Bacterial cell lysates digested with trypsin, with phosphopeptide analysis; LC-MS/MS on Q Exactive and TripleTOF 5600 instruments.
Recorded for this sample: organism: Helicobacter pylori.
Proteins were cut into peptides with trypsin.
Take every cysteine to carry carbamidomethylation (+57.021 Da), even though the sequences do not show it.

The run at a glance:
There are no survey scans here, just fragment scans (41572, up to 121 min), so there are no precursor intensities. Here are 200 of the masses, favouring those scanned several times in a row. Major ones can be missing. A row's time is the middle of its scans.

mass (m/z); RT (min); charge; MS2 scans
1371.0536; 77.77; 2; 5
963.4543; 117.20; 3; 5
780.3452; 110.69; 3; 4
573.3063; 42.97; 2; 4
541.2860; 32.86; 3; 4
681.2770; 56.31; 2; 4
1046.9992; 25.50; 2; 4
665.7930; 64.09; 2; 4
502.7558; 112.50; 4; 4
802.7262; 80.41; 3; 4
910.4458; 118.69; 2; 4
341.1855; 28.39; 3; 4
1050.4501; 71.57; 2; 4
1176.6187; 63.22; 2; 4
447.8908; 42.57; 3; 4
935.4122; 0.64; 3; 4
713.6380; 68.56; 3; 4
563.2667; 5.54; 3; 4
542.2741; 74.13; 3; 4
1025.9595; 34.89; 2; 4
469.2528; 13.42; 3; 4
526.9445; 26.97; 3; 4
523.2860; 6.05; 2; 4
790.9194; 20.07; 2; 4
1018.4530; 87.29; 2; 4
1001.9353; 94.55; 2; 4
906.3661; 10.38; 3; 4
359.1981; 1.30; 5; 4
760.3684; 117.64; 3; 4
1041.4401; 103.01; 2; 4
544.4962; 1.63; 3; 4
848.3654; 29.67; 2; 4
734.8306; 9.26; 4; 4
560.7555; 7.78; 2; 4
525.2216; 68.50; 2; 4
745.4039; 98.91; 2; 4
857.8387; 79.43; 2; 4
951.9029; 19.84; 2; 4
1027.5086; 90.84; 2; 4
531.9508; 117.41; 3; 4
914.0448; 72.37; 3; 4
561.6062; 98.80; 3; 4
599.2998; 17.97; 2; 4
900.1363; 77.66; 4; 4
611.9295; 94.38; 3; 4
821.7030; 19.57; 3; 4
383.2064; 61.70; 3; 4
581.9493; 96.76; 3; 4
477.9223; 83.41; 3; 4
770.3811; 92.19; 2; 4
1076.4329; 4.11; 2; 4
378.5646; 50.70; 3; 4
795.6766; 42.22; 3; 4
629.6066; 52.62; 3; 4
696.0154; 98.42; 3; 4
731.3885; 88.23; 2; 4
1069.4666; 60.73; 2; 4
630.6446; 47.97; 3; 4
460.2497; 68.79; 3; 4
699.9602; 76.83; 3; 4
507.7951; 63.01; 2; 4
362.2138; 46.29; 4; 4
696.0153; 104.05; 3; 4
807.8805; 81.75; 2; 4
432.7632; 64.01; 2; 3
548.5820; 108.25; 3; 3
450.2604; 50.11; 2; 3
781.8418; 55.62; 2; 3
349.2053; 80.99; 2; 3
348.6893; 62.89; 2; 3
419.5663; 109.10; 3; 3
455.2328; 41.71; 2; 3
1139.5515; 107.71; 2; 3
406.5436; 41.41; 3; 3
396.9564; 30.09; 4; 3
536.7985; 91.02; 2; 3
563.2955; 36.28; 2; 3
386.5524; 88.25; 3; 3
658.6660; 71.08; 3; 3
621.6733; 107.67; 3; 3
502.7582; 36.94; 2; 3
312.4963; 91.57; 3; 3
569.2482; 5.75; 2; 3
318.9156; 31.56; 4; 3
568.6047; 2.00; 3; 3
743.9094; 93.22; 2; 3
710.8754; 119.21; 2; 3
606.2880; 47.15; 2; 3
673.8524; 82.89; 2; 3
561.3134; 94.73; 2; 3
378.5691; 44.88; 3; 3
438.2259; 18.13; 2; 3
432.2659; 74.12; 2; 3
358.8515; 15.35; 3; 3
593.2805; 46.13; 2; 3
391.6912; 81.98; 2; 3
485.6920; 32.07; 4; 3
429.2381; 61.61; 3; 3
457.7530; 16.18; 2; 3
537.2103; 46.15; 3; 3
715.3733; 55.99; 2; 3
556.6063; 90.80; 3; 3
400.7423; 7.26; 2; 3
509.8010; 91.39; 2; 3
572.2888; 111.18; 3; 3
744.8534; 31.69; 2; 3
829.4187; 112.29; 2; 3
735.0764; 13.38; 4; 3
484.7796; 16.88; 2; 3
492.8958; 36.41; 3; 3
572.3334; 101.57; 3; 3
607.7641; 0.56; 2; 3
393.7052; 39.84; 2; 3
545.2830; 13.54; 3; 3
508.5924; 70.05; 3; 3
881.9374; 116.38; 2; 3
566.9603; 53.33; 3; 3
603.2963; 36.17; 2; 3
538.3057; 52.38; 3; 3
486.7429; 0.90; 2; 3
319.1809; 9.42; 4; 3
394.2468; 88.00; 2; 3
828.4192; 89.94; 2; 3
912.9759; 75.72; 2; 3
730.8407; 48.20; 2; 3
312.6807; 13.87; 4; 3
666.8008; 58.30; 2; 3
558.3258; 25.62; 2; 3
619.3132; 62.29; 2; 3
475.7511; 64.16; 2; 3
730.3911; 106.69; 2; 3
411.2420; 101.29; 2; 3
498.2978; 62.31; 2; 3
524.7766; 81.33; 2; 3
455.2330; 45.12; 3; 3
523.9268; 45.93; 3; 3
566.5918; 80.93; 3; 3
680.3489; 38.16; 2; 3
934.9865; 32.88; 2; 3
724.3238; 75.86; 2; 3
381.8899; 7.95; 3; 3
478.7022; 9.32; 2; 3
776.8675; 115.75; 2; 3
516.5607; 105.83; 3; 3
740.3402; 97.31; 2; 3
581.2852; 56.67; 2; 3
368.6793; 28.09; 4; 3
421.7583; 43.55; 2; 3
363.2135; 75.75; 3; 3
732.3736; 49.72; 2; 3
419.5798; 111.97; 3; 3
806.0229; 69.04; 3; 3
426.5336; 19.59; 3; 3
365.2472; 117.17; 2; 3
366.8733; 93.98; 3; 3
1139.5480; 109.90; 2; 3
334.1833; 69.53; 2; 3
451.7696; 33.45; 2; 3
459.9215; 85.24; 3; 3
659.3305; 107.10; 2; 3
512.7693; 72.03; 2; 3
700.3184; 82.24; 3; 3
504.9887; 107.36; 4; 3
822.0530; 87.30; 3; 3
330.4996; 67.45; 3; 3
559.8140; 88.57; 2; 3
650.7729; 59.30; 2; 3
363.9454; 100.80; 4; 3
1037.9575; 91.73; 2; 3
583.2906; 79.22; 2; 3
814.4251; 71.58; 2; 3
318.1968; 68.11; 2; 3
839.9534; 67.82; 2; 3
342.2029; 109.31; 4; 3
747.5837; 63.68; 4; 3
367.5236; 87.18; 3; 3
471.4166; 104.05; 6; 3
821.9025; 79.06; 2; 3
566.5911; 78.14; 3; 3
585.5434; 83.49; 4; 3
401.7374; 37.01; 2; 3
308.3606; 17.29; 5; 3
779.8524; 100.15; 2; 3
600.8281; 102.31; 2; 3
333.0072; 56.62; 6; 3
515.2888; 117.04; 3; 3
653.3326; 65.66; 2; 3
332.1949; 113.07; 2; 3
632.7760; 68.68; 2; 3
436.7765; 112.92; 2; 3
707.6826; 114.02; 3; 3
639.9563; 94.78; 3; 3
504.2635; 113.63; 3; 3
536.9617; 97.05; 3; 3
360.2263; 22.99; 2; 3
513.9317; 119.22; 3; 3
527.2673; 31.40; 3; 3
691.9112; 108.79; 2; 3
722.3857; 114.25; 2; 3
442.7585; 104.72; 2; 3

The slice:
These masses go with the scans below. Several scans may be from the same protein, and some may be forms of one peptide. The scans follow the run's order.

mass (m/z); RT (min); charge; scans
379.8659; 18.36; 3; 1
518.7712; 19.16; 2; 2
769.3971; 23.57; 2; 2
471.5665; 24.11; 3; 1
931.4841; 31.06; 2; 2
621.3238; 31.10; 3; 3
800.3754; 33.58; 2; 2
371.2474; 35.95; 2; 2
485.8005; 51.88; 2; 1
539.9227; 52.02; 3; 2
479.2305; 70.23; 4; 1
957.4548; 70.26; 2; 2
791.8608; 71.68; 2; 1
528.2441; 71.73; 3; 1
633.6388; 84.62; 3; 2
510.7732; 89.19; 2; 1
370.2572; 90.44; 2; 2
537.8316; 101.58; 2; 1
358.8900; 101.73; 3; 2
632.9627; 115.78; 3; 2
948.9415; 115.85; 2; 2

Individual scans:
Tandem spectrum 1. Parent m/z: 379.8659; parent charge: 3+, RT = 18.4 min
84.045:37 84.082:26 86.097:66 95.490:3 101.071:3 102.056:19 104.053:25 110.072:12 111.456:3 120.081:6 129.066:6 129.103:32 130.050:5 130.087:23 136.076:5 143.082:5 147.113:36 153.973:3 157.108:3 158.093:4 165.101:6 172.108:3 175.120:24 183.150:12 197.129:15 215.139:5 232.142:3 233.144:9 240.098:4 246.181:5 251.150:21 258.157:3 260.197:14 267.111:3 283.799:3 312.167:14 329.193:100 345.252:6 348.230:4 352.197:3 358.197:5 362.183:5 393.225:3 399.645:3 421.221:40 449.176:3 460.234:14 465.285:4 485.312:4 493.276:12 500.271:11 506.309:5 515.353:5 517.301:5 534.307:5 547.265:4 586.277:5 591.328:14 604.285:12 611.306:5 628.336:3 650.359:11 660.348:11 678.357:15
Proposed peptide: RTYIGSMPGR (confidence 99%)
Explained peaks: 86.097 -> L/I immonium, 104.053 -> M immonium, 136.076 -> Y immonium, 157.108 -> y1-H2O, 158.093 -> y1-NH3, 165.101 -> y3++, 175.120 -> y1, 232.142 -> y2, 258.157 -> b2, 312.167 -> y3-NH3, 329.193 -> y3, 393.225 -> a3, 421.221 -> b3, 460.234 -> y4, 506.309 -> a4, 534.307 -> b4, 547.265 -> y5, 586.277 -> y6-H2O, 591.328 -> b5, 604.285 -> y6, 660.348 -> b6-H2O, 678.357 -> b6

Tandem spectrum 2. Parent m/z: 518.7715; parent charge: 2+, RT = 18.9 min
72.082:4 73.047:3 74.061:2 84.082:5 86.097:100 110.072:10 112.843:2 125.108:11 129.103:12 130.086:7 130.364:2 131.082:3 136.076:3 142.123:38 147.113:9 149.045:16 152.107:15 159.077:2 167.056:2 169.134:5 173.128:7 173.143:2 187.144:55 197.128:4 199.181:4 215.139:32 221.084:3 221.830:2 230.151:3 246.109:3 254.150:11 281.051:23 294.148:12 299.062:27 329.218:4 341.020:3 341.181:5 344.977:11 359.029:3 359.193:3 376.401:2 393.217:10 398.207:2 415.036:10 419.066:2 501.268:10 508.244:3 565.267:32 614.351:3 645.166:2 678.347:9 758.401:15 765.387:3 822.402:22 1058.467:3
Proposed peptide: LTGSLGDVM(ox)K (confidence 99%)
Explained peaks: 72.082 -> V immonium, 74.061 -> T immonium, 84.082 -> K-NH3 immonium, 86.097 -> L/I immonium, 129.103 -> y1-H2O, 130.086 -> y1-NH3, 131.082 -> int TG-CO, 147.113 -> y1, 159.077 -> int TG, 187.144 -> a2, 197.128 -> b2-H2O, 215.139 -> b2, 230.151 -> y2-CH4SO, 246.109 -> int TGS, 254.150 -> b3-H2O, 294.148 -> y2, 329.218 -> y3-CH4SO, 341.181 -> b4-H2O, 359.193 -> b4, 393.217 -> y3, 501.268 -> y5-CH4SO, 508.244 -> y4, 565.267 -> y5, 614.351 -> y6-CH4SO, 678.347 -> y6, 758.401 -> y8-CH4SO, 765.387 -> y7, 822.402 -> y8

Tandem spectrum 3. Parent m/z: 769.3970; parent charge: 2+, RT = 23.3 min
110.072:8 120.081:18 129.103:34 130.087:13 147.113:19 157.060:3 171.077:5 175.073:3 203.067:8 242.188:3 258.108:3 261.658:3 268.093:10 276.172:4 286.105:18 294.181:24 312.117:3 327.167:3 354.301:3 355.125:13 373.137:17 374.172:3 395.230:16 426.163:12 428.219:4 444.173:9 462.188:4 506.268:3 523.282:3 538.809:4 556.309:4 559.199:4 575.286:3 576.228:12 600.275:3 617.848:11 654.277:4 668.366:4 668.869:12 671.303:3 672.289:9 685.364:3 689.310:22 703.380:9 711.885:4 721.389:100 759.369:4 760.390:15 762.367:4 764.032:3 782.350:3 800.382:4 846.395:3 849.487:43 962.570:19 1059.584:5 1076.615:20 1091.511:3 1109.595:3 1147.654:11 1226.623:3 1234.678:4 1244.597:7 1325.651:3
Proposed peptide: DSTSANLKPTQTFK (confidence 99%)
Explained peaks: 120.081 -> F immonium, 129.103 -> y1-H2O, 130.087 -> y1-NH3, 147.113 -> y1, 175.073 -> a2, 203.067 -> b2, 242.188 -> int LK, 276.172 -> y2-H2O, 286.105 -> b3-H2O, 294.181 -> y2, 327.167 -> int PTQ, 373.137 -> b4-H2O, 395.230 -> y3, 444.173 -> b5-H2O, 462.188 -> b5, 506.268 -> y4-NH3, 523.282 -> y4, 538.809 -> y9++, 559.199 -> b6-NH3, 575.286 -> int PTQTF, 576.228 -> b6, 617.848 -> y11++, 668.366 -> y12++, 671.303 -> b7-H2O, 672.289 -> b7-NH3, 689.310 -> b7, 703.380 -> y6-H2O, 711.885 -> y13++, 721.389 -> y6, 760.390 -> precursor-H2O++, 800.382 -> b8-NH3, 849.487 -> y7, 962.570 -> y8, 1059.584 -> y9-NH3, 1076.615 -> y9, 1147.654 -> y10, 1234.678 -> y11

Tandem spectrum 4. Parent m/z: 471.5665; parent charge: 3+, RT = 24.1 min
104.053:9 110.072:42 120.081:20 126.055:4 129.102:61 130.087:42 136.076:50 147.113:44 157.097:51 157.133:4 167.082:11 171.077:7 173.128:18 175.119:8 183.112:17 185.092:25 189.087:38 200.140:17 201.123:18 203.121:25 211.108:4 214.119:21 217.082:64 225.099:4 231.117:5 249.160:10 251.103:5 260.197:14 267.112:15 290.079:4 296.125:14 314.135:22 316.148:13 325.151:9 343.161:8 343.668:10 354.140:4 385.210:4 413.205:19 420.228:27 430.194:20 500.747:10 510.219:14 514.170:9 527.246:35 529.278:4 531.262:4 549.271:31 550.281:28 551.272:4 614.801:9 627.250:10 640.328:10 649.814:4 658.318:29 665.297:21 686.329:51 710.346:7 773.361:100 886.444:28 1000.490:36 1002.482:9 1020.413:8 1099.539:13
Proposed peptide: PSEVNISHECLK (confidence 99%)
Explained peaks: 110.072 -> H immonium, 129.102 -> y1-H2O, 130.087 -> y1-NH3, 147.113 -> y1, 157.097 -> a2, 167.082 -> b2-H2O, 173.128 -> int IS-CO, 183.112 -> int IS-H2O, 185.092 -> b2, 189.087 -> int SE-CO, 201.123 -> int IS, 214.119 -> int VN, 217.082 -> int SE, 225.099 -> int SH, 260.197 -> y2, 290.079 -> int EC, 296.125 -> b3-H2O, 314.135 -> b3, 316.148 -> int SEV, 325.151 -> int EVN-H2O, 343.161 -> int EVN, 343.668 -> y5++, 354.140 -> int SHE, 385.210 -> a4, 413.205 -> b4, 420.228 -> y3, 430.194 -> int SEVN, 500.747 -> y8++, 510.219 -> b5-NH3, 514.170 -> int SHEC, 527.246 -> b5, 531.262 -> y4-H2O, 549.271 -> y4, 550.281 -> y9++, 614.801 -> y10++, 640.328 -> b6, 658.318 -> y11++, 686.329 -> y5, 773.361 -> y6, 886.444 -> y7, 1000.490 -> y8

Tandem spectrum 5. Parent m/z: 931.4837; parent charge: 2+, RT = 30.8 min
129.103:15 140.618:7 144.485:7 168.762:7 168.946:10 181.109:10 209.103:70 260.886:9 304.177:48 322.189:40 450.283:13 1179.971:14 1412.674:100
Proposed peptide: HALKPSEVNISHECLK (confidence 60%)
Explained peaks: 129.103 -> y1-H2O, 181.109 -> a2, 209.103 -> b2, 304.177 -> b3-H2O, 322.189 -> b3, 450.283 -> b4, 1412.674 -> y12

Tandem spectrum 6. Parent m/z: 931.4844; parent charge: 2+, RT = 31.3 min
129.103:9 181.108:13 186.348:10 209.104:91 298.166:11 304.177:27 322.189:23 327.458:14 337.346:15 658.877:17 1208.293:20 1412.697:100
Proposed peptide: HALKPSEVNISHECLK (confidence 60%)
Explained peaks: 129.103 -> y1-H2O, 181.108 -> a2, 209.104 -> b2, 304.177 -> b3-H2O, 322.189 -> b3, 1412.697 -> y12

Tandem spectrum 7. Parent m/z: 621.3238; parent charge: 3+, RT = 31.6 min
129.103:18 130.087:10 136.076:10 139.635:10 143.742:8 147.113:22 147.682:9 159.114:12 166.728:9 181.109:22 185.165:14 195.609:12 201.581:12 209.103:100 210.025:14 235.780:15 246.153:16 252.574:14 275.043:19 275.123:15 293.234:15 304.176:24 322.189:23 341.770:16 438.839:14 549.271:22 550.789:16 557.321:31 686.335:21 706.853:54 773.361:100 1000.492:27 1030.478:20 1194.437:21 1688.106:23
Compared with scan 4, the neutral mass is about 449.27 Da heavier. Shared peaks include that scan's y1, y4, y5, y6 and y8.
Proposed peptide: HALKPSEVNISHECLK (confidence 99%)
Explained peaks: 129.103 -> y1-H2O, 130.087 -> y1-NH3, 147.113 -> y1, 181.109 -> a2, 209.103 -> b2, 304.176 -> b3-H2O, 322.189 -> b3, 549.271 -> y4, 686.335 -> y5, 706.853 -> y12++, 773.361 -> y6, 1000.492 -> y8

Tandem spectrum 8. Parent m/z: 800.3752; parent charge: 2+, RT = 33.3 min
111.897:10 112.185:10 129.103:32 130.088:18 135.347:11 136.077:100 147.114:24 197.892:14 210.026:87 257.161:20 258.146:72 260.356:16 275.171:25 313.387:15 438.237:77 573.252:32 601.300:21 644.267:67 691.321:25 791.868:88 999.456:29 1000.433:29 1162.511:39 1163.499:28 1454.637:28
Proposed peptide: QRDEDLNQYYQK (confidence 90%)
Explained peaks: 129.103 -> y1-H2O, 130.088 -> y1-NH3, 136.077 -> Y immonium, 147.114 -> y1, 257.161 -> y2-H2O, 258.146 -> y2-NH3, 275.171 -> y2, 438.237 -> y3, 573.252 -> b9-NH3++, 601.300 -> y4, 644.267 -> b5, 791.868 -> precursor-NH3++, 999.456 -> b8, 1162.511 -> b9

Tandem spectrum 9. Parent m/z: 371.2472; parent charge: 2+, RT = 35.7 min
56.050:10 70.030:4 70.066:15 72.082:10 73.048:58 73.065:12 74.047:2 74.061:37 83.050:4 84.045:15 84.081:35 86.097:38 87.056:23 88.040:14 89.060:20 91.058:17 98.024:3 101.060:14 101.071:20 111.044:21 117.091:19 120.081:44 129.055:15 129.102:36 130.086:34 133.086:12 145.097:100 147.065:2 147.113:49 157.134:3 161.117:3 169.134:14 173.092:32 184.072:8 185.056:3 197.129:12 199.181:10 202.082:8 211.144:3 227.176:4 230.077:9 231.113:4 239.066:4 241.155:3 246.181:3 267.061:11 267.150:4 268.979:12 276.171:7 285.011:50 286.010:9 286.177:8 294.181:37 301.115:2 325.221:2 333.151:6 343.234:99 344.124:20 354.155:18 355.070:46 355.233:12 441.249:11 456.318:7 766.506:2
Proposed peptide: TALIPVK (confidence 95%)
Explained peaks: 70.066 -> P immonium, 72.082 -> V immonium, 74.061 -> a1, 84.081 -> K-NH3 immonium, 86.097 -> L/I immonium, 129.102 -> y1-H2O, 130.086 -> y1-NH3, 145.097 -> a2, 147.113 -> y1, 173.092 -> b2, 246.181 -> y2, 286.177 -> b3, 325.221 -> y3-H2O, 343.234 -> y3, 456.318 -> y4

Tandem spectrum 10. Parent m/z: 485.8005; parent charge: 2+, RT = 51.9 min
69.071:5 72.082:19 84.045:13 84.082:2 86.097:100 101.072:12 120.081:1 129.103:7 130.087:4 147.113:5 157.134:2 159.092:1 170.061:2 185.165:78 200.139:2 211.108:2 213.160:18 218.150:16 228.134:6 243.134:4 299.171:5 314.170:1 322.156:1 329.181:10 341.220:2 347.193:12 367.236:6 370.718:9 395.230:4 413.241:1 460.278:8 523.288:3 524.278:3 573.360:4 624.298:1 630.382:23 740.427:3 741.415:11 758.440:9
Proposed peptide: IVQGLIEAK (confidence 99%)
Explained peaks: 72.082 -> V immonium, 84.045 -> E-H2O immonium, 84.082 -> K-NH3 immonium, 86.097 -> L/I immonium, 101.072 -> Q immonium, 129.103 -> y1-H2O, 130.087 -> y1-NH3, 147.113 -> y1, 185.165 -> a2, 200.139 -> y2-H2O, 213.160 -> b2, 218.150 -> y2, 228.134 -> int VQ, 243.134 -> int IE, 299.171 -> int QGL, 314.170 -> int IEA, 329.181 -> y3-H2O, 341.220 -> b3, 347.193 -> y3, 370.718 -> y7-H2O++, 413.241 -> int GLIE, 460.278 -> y4, 573.360 -> y5, 630.382 -> y6, 740.427 -> y7-H2O, 741.415 -> y7-NH3, 758.440 -> y7

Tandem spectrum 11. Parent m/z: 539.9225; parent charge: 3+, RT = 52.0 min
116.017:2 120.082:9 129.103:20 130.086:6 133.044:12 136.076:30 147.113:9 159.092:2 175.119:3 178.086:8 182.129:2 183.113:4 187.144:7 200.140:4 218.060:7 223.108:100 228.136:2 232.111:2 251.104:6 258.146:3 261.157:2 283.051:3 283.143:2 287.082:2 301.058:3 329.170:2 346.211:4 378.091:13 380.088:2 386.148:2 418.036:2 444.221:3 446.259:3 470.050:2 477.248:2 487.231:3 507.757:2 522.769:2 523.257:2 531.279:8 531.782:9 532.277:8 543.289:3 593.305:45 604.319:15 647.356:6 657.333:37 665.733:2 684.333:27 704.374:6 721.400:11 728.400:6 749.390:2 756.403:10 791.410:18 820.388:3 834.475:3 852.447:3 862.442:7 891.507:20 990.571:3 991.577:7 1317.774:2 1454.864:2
Proposed peptide: SYCGCVGLKPTYGR (confidence 99%)
Explained peaks: 133.044 -> C(cam) immonium, 136.076 -> Y immonium, 175.119 -> y1, 218.060 -> int CG, 223.108 -> a2, 251.104 -> b2, 378.091 -> int CGC, 446.259 -> y8++, 593.305 -> y5, 604.319 -> y11++, 684.333 -> y12++, 704.374 -> y6-NH3, 721.400 -> y6, 834.475 -> y7, 891.507 -> y8, 990.571 -> y9

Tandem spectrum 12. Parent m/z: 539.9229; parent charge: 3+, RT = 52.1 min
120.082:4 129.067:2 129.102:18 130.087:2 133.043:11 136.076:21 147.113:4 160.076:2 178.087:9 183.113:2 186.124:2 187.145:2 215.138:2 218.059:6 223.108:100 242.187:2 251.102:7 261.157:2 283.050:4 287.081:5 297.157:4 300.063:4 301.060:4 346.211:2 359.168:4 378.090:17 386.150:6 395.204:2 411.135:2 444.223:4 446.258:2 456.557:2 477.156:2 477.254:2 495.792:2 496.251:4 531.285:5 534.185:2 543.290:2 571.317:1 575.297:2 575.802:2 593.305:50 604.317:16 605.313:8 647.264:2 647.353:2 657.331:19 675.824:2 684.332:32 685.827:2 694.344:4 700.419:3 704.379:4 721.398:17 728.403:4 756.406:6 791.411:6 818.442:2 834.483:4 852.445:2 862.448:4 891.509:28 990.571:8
The same precursor as scan 11 and at about the same time. Recurring here: that scan's y5, y6, y7, y8, y8++, y9, y11++ and y12++.
Proposed peptide: SYCGCVGLKPTYGR (confidence 99%)
Explained peaks: 133.043 -> C(cam) immonium, 136.076 -> Y immonium, 218.059 -> int CG, 223.108 -> a2, 242.187 -> int LK, 251.102 -> b2, 297.157 -> y5++, 378.090 -> int CGC, 395.204 -> y3, 411.135 -> b3, 446.258 -> y8++, 456.557 -> y12+++, 477.156 -> int CGCV, 495.792 -> y9++, 496.251 -> y4, 575.297 -> y5-H2O, 575.802 -> y10++, 593.305 -> y5, 604.317 -> y11++, 675.824 -> y12-NH3++, 684.332 -> y12++, 704.379 -> y6-NH3, 721.398 -> y6, 834.483 -> y7, 891.509 -> y8, 990.571 -> y9

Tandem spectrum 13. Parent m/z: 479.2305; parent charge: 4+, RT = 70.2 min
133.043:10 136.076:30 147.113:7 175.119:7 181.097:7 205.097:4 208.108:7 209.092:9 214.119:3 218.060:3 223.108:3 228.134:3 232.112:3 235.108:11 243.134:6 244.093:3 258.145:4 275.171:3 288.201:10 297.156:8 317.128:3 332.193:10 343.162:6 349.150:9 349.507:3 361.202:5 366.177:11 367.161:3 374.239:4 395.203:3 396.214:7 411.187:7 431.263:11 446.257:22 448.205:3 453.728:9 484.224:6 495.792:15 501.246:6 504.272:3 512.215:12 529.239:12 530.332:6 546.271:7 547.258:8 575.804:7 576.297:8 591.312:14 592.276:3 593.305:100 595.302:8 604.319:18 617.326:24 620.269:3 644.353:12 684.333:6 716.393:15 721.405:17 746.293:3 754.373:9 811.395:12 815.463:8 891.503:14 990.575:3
Relative to scan 12, the neutral mass is about 296.15 Da heavier. The peaks in common include scan 12's y6, y8, y8++, y9, y9++, y10++, y11++ and y12++. Moved by the same mass: scan 12's b2 to 547.258 (b5 here).
Proposed peptide: QPASYCGCVGLKPTYGR (confidence 99%)
Explained peaks: 133.043 -> C(cam) immonium, 136.076 -> Y immonium, 175.119 -> y1, 208.108 -> b2-H2O, 209.092 -> b2-NH3, 218.060 -> int CG, 297.156 -> b3, 317.128 -> int GCV, 361.202 -> y6++, 366.177 -> b4-H2O, 367.161 -> b4-NH3, 395.203 -> y3, 446.257 -> y8++, 495.792 -> y9++, 529.239 -> b5-H2O, 547.258 -> b5, 575.804 -> y10++, 593.305 -> y5, 595.302 -> y11-H2O++, 604.319 -> y11++, 684.333 -> y12++, 721.405 -> y6, 746.293 -> b7-H2O, 891.503 -> y8, 990.575 -> y9

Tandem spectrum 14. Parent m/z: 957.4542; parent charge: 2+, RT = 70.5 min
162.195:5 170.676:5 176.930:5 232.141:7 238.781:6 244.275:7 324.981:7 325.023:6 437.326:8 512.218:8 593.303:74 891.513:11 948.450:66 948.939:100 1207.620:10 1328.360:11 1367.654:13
Proposed peptide: QPASYCGCVGLKPTYGR (confidence 90%)
Explained peaks: 232.141 -> y2, 593.303 -> y5, 891.513 -> y8, 948.450 -> precursor-H2O++, 948.939 -> precursor-NH3++, 1207.620 -> y11, 1367.654 -> y12

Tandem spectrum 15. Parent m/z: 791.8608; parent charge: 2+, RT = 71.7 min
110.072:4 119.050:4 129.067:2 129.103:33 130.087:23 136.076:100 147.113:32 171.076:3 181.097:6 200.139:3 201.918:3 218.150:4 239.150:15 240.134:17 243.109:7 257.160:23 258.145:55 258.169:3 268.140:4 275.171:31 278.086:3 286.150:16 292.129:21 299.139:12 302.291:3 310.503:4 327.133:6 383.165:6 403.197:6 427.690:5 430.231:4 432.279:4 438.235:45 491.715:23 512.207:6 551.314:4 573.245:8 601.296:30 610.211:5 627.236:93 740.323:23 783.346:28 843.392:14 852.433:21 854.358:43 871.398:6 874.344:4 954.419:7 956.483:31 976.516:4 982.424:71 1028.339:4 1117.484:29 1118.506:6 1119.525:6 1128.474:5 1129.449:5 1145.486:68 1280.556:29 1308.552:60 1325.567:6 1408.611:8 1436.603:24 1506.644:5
Relative to scan 8, this peptide measures about 17.03 Da lighter. Shared peaks include scan 8's y1, y2, y3 and y4. Moved by the same mass: that scan's b5 to 627.236, b8 to 982.424, b9 to 1145.486.
Proposed peptide: (pyro)-QRDEDLNQYYQK (confidence 99%)
Explained peaks: 129.103 -> y1-H2O, 130.087 -> y1-NH3, 136.076 -> Y immonium, 147.113 -> y1, 243.109 -> int NQ, 257.160 -> y2-H2O, 258.145 -> y2-NH3, 268.140 -> b2, 275.171 -> y2, 292.129 -> int QY, 299.139 -> int YY-CO, 327.133 -> int YY, 383.165 -> b3, 427.690 -> b7++, 438.235 -> y3, 491.715 -> b8++, 512.207 -> b4, 573.245 -> b9++, 601.296 -> y4, 610.211 -> b5-NH3, 627.236 -> b5, 740.323 -> b6, 783.346 -> precursor-NH3++, 843.392 -> y6, 854.358 -> b7, 956.483 -> y7, 982.424 -> b8, 1117.484 -> a9, 1128.474 -> b9-NH3, 1145.486 -> b9, 1280.556 -> a10, 1308.552 -> b10, 1408.611 -> a11, 1436.603 -> b11

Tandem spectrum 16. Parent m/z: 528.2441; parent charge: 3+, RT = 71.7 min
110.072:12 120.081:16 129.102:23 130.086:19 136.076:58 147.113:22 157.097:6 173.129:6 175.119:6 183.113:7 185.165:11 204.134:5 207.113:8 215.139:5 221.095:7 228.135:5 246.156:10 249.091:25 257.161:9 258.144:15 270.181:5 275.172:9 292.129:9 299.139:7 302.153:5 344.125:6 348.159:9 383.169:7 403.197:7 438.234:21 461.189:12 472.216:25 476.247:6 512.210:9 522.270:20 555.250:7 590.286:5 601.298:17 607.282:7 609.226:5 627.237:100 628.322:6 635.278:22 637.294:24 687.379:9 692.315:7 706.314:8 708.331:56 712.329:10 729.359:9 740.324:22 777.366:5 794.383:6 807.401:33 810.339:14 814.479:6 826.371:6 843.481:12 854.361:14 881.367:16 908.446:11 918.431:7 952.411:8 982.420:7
The same neutral mass as scan 15, in a different charge state and at about the same time. Shared peaks include that scan's b5, b6, b7, b8, y1, y2, y3 and y4.
Proposed peptide: (pyro)-QRDEDLNQYYQK (confidence 99%)
Explained peaks: 129.102 -> y1-H2O, 130.086 -> y1-NH3, 136.076 -> Y immonium, 147.113 -> y1, 257.161 -> y2-H2O, 258.144 -> y2-NH3, 275.172 -> y2, 383.169 -> b3, 438.234 -> y3, 512.210 -> b4, 601.298 -> y4, 609.226 -> b5-H2O, 627.237 -> b5, 712.329 -> y5-NH3, 729.359 -> y5, 740.324 -> b6, 826.371 -> y6-NH3, 854.361 -> b7, 982.420 -> b8
Apparently also in the isolation window: M(ox)TVADFEAR (2+), giving 175.119 -> y1, 246.156 -> y2, 249.091 -> b2, 348.159 -> b3, 522.270 -> y4, 637.294 -> y5, 708.331 -> y6, 807.401 -> y7, 810.339 -> b7, 881.367 -> b8, 908.446 -> y8

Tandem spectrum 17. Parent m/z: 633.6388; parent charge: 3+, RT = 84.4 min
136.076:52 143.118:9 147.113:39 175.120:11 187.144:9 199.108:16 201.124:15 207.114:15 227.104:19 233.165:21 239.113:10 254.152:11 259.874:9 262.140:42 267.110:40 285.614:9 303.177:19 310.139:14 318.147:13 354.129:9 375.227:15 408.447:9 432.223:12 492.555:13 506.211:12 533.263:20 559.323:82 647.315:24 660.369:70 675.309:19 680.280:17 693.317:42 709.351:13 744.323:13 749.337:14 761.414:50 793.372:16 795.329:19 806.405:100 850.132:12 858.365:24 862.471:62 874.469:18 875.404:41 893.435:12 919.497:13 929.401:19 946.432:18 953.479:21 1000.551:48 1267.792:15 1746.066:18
Proposed peptide: KDQAYSLFANNNTEQR (confidence 99%)
Explained peaks: 136.076 -> Y immonium, 175.120 -> y1, 227.104 -> b2-NH3, 303.177 -> y2, 432.223 -> y3, 533.263 -> y4, 647.315 -> y5, 675.309 -> b6-H2O, 693.317 -> b6, 744.323 -> y6-NH3, 806.405 -> b7, 858.365 -> y7-NH3, 875.404 -> y7, 929.401 -> y8-NH3, 946.432 -> y8, 953.479 -> b8
Apparently also in the isolation window: IGM(ox)MGYGSPETTTGGNALK (3+), giving 147.113 -> y1, 318.147 -> b3, 506.211 -> b5, 559.323 -> y6, 660.369 -> y7, 761.414 -> y8, 862.471 -> y9

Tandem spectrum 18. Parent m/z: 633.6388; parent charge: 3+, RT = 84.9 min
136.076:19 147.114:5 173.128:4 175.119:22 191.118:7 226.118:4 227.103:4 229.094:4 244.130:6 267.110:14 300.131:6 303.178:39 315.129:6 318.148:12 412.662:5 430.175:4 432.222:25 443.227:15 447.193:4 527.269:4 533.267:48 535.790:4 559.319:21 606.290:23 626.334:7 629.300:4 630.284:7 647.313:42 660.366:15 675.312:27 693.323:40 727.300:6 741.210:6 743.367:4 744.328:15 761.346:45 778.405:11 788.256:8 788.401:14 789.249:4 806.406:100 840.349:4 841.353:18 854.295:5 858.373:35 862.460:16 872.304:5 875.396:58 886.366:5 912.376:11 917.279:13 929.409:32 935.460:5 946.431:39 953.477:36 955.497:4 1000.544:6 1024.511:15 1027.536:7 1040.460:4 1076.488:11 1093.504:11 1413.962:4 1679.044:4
Same precursor as scan 17. Shared peaks include scan 17's b8, y1, y2, y3, y4, y5, y7 and y8.
Proposed peptide: KDQAYSLFANNNTEQR (confidence 99%)
Explained peaks: 136.076 -> Y immonium, 175.119 -> y1, 226.118 -> b2-H2O, 227.103 -> b2-NH3, 229.094 -> int NN, 244.130 -> b2, 300.131 -> int ANN, 303.178 -> y2, 315.129 -> int DQA, 432.222 -> y3, 443.227 -> b4, 533.267 -> y4, 606.290 -> b5, 629.300 -> y5-H2O, 630.284 -> y5-NH3, 647.313 -> y5, 675.312 -> b6-H2O, 693.323 -> b6, 744.328 -> y6-NH3, 761.346 -> y6, 788.401 -> b7-H2O, 806.406 -> b7, 858.373 -> y7-NH3, 875.396 -> y7, 929.409 -> y8-NH3, 935.460 -> b8-H2O, 946.431 -> y8, 953.477 -> b8, 1024.511 -> b9, 1076.488 -> y9-NH3, 1093.504 -> y9

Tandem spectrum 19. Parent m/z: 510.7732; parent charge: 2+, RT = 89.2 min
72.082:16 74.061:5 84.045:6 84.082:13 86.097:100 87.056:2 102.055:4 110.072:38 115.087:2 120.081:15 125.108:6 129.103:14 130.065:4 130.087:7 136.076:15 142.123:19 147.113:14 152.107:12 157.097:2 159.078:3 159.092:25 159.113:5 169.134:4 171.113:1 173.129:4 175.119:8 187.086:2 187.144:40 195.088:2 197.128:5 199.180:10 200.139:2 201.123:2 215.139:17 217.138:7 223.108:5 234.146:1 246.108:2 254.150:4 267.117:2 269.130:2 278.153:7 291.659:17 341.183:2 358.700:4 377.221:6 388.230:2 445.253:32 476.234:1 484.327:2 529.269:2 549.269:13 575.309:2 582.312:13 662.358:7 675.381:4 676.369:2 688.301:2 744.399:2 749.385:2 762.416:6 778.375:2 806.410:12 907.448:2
Against scan 2, the neutral mass is about 16.00 Da lighter. The peaks in common include that scan's b2 and y1. Moved by the same mass: that scan's y2 to 278.153, y3 to 377.221, y5 to 549.269, y6 to 662.358, y7 to 749.385.
Proposed peptide: LTGSLGDVMK (confidence 99%)
Explained peaks: 72.082 -> V immonium, 74.061 -> T immonium, 84.082 -> K-NH3 immonium, 86.097 -> L/I immonium, 129.103 -> y1-H2O, 130.087 -> y1-NH3, 147.113 -> y1, 159.078 -> int TG, 171.113 -> int LG, 173.129 -> int SL-CO, 187.144 -> a2, 197.128 -> b2-H2O, 201.123 -> int SL, 215.139 -> b2, 246.108 -> int TGS, 254.150 -> b3-H2O, 278.153 -> y2, 341.183 -> b4-H2O, 377.221 -> y3, 549.269 -> y5, 662.358 -> y6, 749.385 -> y7, 806.410 -> y8, 907.448 -> y9

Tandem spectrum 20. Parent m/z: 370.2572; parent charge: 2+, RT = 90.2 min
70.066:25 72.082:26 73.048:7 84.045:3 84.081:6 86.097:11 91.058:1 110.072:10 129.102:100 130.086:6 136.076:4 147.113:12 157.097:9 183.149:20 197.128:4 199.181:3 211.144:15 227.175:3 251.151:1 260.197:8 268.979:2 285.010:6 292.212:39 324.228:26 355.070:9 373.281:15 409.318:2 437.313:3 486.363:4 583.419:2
Proposed peptide: GVPILIK (confidence 99%)
Explained peaks: 70.066 -> P immonium, 72.082 -> V immonium, 84.081 -> K-NH3 immonium, 86.097 -> L/I immonium, 129.102 -> a2, 130.086 -> y1-NH3, 147.113 -> y1, 157.097 -> b2, 183.149 -> int PI-CO, 197.128 -> int VP, 199.181 -> int IL-CO, 211.144 -> int PI, 227.175 -> int IL, 260.197 -> y2, 292.212 -> y5++, 324.228 -> int PIL, 373.281 -> y3, 437.313 -> int PILI, 486.363 -> y4, 583.419 -> y5

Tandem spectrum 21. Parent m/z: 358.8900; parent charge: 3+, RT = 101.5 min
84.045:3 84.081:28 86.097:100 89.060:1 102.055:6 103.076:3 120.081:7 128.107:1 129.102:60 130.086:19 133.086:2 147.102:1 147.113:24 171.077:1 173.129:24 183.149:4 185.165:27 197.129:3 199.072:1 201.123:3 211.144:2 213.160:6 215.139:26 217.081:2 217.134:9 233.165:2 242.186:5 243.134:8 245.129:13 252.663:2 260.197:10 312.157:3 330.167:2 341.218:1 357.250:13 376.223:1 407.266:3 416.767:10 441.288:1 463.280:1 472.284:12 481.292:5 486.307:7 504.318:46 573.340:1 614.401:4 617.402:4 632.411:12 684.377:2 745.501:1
Proposed peptide: LESIKPFLK (confidence 99%)
Explained peaks: 84.045 -> E-H2O immonium, 84.081 -> K-NH3 immonium, 86.097 -> L/I immonium, 102.055 -> E immonium, 120.081 -> F immonium, 129.102 -> y1-H2O, 130.086 -> y1-NH3, 147.113 -> y1, 173.129 -> int SI-CO, 199.072 -> int ES-H2O, 201.123 -> int SI, 215.139 -> a2, 217.081 -> int ES, 217.134 -> int PF-CO, 242.186 -> y2-H2O, 243.134 -> b2, 245.129 -> int PF, 252.663 -> y4++, 260.197 -> y2, 312.157 -> b3-H2O, 330.167 -> b3, 407.266 -> y3, 416.767 -> y7++, 472.284 -> y8-H2O++, 481.292 -> y8++, 486.307 -> y4-H2O, 504.318 -> y4, 632.411 -> y5, 745.501 -> y6

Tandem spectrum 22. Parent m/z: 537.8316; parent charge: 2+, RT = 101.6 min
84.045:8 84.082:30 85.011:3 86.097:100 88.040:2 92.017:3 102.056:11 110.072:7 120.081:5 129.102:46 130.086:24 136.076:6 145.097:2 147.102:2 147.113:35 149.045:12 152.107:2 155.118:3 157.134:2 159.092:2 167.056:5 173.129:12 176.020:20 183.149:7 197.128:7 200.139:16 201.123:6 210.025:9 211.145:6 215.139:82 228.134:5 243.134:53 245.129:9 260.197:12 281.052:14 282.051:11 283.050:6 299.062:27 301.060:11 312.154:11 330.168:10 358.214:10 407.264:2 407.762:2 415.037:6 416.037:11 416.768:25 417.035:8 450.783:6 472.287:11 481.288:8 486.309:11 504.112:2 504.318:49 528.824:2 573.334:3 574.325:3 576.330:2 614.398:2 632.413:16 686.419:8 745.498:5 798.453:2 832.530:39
The same neutral mass as scan 21, at another charge and at about the same time. Recurring here: that scan's y1, y2, y3, y4, y5, y6, y7++ and y8++.
Proposed peptide: LESIKPFLK (confidence 99%)
Explained peaks: 84.045 -> E-H2O immonium, 84.082 -> K-NH3 immonium, 86.097 -> L/I immonium, 102.056 -> E immonium, 120.081 -> F immonium, 129.102 -> y1-H2O, 130.086 -> y1-NH3, 147.113 -> y1, 173.129 -> int SI-CO, 201.123 -> int SI, 215.139 -> a2, 243.134 -> b2, 245.129 -> int PF, 260.197 -> y2, 312.154 -> b3-H2O, 330.168 -> b3, 358.214 -> int PFL, 407.264 -> y3, 407.762 -> y7-H2O++, 416.768 -> y7++, 472.287 -> y8-H2O++, 481.288 -> y8++, 486.309 -> y4-H2O, 504.318 -> y4, 528.824 -> precursor-H2O++, 632.413 -> y5, 745.498 -> y6, 832.530 -> y7

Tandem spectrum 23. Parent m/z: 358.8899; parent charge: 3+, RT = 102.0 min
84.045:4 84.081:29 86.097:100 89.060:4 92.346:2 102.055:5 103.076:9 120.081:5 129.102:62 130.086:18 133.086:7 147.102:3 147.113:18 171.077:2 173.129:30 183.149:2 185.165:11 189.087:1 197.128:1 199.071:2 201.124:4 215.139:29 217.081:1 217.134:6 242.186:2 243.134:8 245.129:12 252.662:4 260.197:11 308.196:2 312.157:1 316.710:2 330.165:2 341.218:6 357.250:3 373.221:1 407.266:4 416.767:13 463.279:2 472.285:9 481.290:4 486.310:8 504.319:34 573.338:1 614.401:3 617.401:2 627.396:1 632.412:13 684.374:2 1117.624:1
The same precursor as scan 21. Recurring here: that scan's y1, y2, y3, y4, y4++, y5, y7++ and y8++.
Proposed peptide: LESIKPFLK (confidence 99%)
Explained peaks: 84.045 -> E-H2O immonium, 84.081 -> K-NH3 immonium, 86.097 -> L/I immonium, 102.055 -> E immonium, 120.081 -> F immonium, 129.102 -> y1-H2O, 130.086 -> y1-NH3, 147.113 -> y1, 173.129 -> int SI-CO, 189.087 -> int ES-CO, 199.071 -> int ES-H2O, 201.124 -> int SI, 215.139 -> a2, 217.081 -> int ES, 217.134 -> int PF-CO, 242.186 -> y2-H2O, 243.134 -> b2, 245.129 -> int PF, 252.662 -> y4++, 260.197 -> y2, 308.196 -> y5-NH3++, 312.157 -> b3-H2O, 316.710 -> y5++, 330.165 -> b3, 373.221 -> int KPF, 407.266 -> y3, 416.767 -> y7++, 472.285 -> y8-H2O++, 481.290 -> y8++, 486.310 -> y4-H2O, 504.319 -> y4, 632.412 -> y5

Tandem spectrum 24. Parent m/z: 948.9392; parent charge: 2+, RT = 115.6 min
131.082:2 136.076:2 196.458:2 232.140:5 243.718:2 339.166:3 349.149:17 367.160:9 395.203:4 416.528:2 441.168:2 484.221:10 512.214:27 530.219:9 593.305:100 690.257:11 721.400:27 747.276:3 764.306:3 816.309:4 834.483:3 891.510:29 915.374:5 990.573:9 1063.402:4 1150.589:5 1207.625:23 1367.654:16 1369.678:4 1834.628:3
Against scan 13, this peptide measures about 17.03 Da lighter. Shared peaks include that scan's y3, y5, y6, y8 and y9. Moved by the same mass: scan 13's b5 to 530.219.
Proposed peptide: (pyro)-QPASYCGCVGLKPTYGR (confidence 99%)
Explained peaks: 136.076 -> Y immonium, 232.140 -> y2, 339.166 -> a4, 349.149 -> b4-H2O, 367.160 -> b4, 395.203 -> y3, 512.214 -> b5-H2O, 530.219 -> b5, 593.305 -> y5, 690.257 -> b6, 721.400 -> y6, 747.276 -> b7, 834.483 -> y7, 891.510 -> y8, 990.573 -> y9, 1063.402 -> b10, 1150.589 -> y10, 1207.625 -> y11, 1367.654 -> y12

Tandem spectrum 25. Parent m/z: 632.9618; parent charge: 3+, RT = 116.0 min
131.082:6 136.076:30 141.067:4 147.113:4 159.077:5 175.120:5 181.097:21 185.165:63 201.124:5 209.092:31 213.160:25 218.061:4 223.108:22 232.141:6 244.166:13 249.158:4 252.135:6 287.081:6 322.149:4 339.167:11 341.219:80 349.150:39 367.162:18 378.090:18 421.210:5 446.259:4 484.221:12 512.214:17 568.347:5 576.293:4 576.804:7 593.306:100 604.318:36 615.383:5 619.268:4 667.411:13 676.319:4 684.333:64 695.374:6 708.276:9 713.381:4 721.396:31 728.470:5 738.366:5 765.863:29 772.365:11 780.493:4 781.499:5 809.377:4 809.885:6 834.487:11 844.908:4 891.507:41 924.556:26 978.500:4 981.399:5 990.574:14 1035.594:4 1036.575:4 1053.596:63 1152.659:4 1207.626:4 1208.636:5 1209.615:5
The same neutral mass as scan 24, at another charge and at about the same time. Recurring here: that scan's b4, y2, y5, y6, y7, y8, y9 and y11.
Proposed peptide: (pyro)-QPASYCGCVGLKPTYGR (confidence 99%)
Explained peaks: 131.082 -> int AS-CO, 136.076 -> Y immonium, 141.067 -> int AS-H2O, 159.077 -> int AS, 175.120 -> y1, 181.097 -> a2, 209.092 -> b2, 218.061 -> int CG, 232.141 -> y2, 252.135 -> a3, 339.167 -> a4, 349.150 -> b4-H2O, 367.162 -> b4, 378.090 -> int CGC, 446.259 -> y8++, 512.214 -> b5-H2O, 593.306 -> y5, 604.318 -> y11++, 684.333 -> y12++, 721.396 -> y6, 765.863 -> y13++, 809.377 -> y14++, 809.885 -> y14++ isotope, 834.487 -> y7, 891.507 -> y8, 990.574 -> y9, 1207.626 -> y11, 1208.636 -> y11 isotope
Apparently also in the isolation window: IVEGSLVNIPPK (2+), giving 147.113 -> y1, 213.160 -> b2, 244.166 -> y2, 341.219 -> y3, 568.347 -> y5, 667.411 -> y6, 924.556 -> y9, 1053.596 -> y10, 1152.659 -> y11

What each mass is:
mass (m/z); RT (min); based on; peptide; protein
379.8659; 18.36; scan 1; RTYIGSMPGR; lon
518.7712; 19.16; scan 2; LTGSLGDVM(ox)K; lon
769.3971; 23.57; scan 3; DSTSANLKPTQTFK; gatA
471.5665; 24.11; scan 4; PSEVNISHECLK; a variant or close relative of lon
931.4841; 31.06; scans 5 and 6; HALKPSEVNISHECLK (uncertain); a variant or close relative of lon, if the peptide is right
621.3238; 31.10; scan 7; HALKPSEVNISHECLK; a variant or close relative of lon
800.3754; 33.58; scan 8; QRDEDLNQYYQK; lon
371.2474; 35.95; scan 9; TALIPVK; lon
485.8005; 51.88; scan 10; IVQGLIEAK; lon
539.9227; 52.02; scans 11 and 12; SYCGCVGLKPTYGR; gatA
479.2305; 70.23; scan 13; QPASYCGCVGLKPTYGR; gatA
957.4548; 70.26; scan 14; QPASYCGCVGLKPTYGR; gatA
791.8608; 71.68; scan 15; (pyro)-QRDEDLNQYYQK; lon
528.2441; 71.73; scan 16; (pyro)-QRDEDLNQYYQK; lon
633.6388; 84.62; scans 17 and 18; KDQAYSLFANNNTEQR; lon
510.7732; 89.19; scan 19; LTGSLGDVMK; lon
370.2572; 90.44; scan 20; GVPILIK; gatA
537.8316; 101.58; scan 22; LESIKPFLK; lon
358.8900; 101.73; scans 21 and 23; LESIKPFLK; lon
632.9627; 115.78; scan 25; (pyro)-QPASYCGCVGLKPTYGR; gatA
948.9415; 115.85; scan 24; (pyro)-QPASYCGCVGLKPTYGR; gatA

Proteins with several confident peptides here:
- Scans 1, 2, 4, 7, 8, 9, 10, 15, 16, 17, 18, 19, 21, 22 and 23: 9 peptides of Lon protease (lon, P55995) or of its close relatives. Scans 5 and 6 may belong here too.
- Scans 3, 11, 12, 13, 14, 20, 24 and 25: 4 peptides of Glutamyl-tRNA(Gln) amidotransferase subunit A (gatA, P56114). These scans cover residues 47-53, 155-171 and 211-224 of its 453 residues.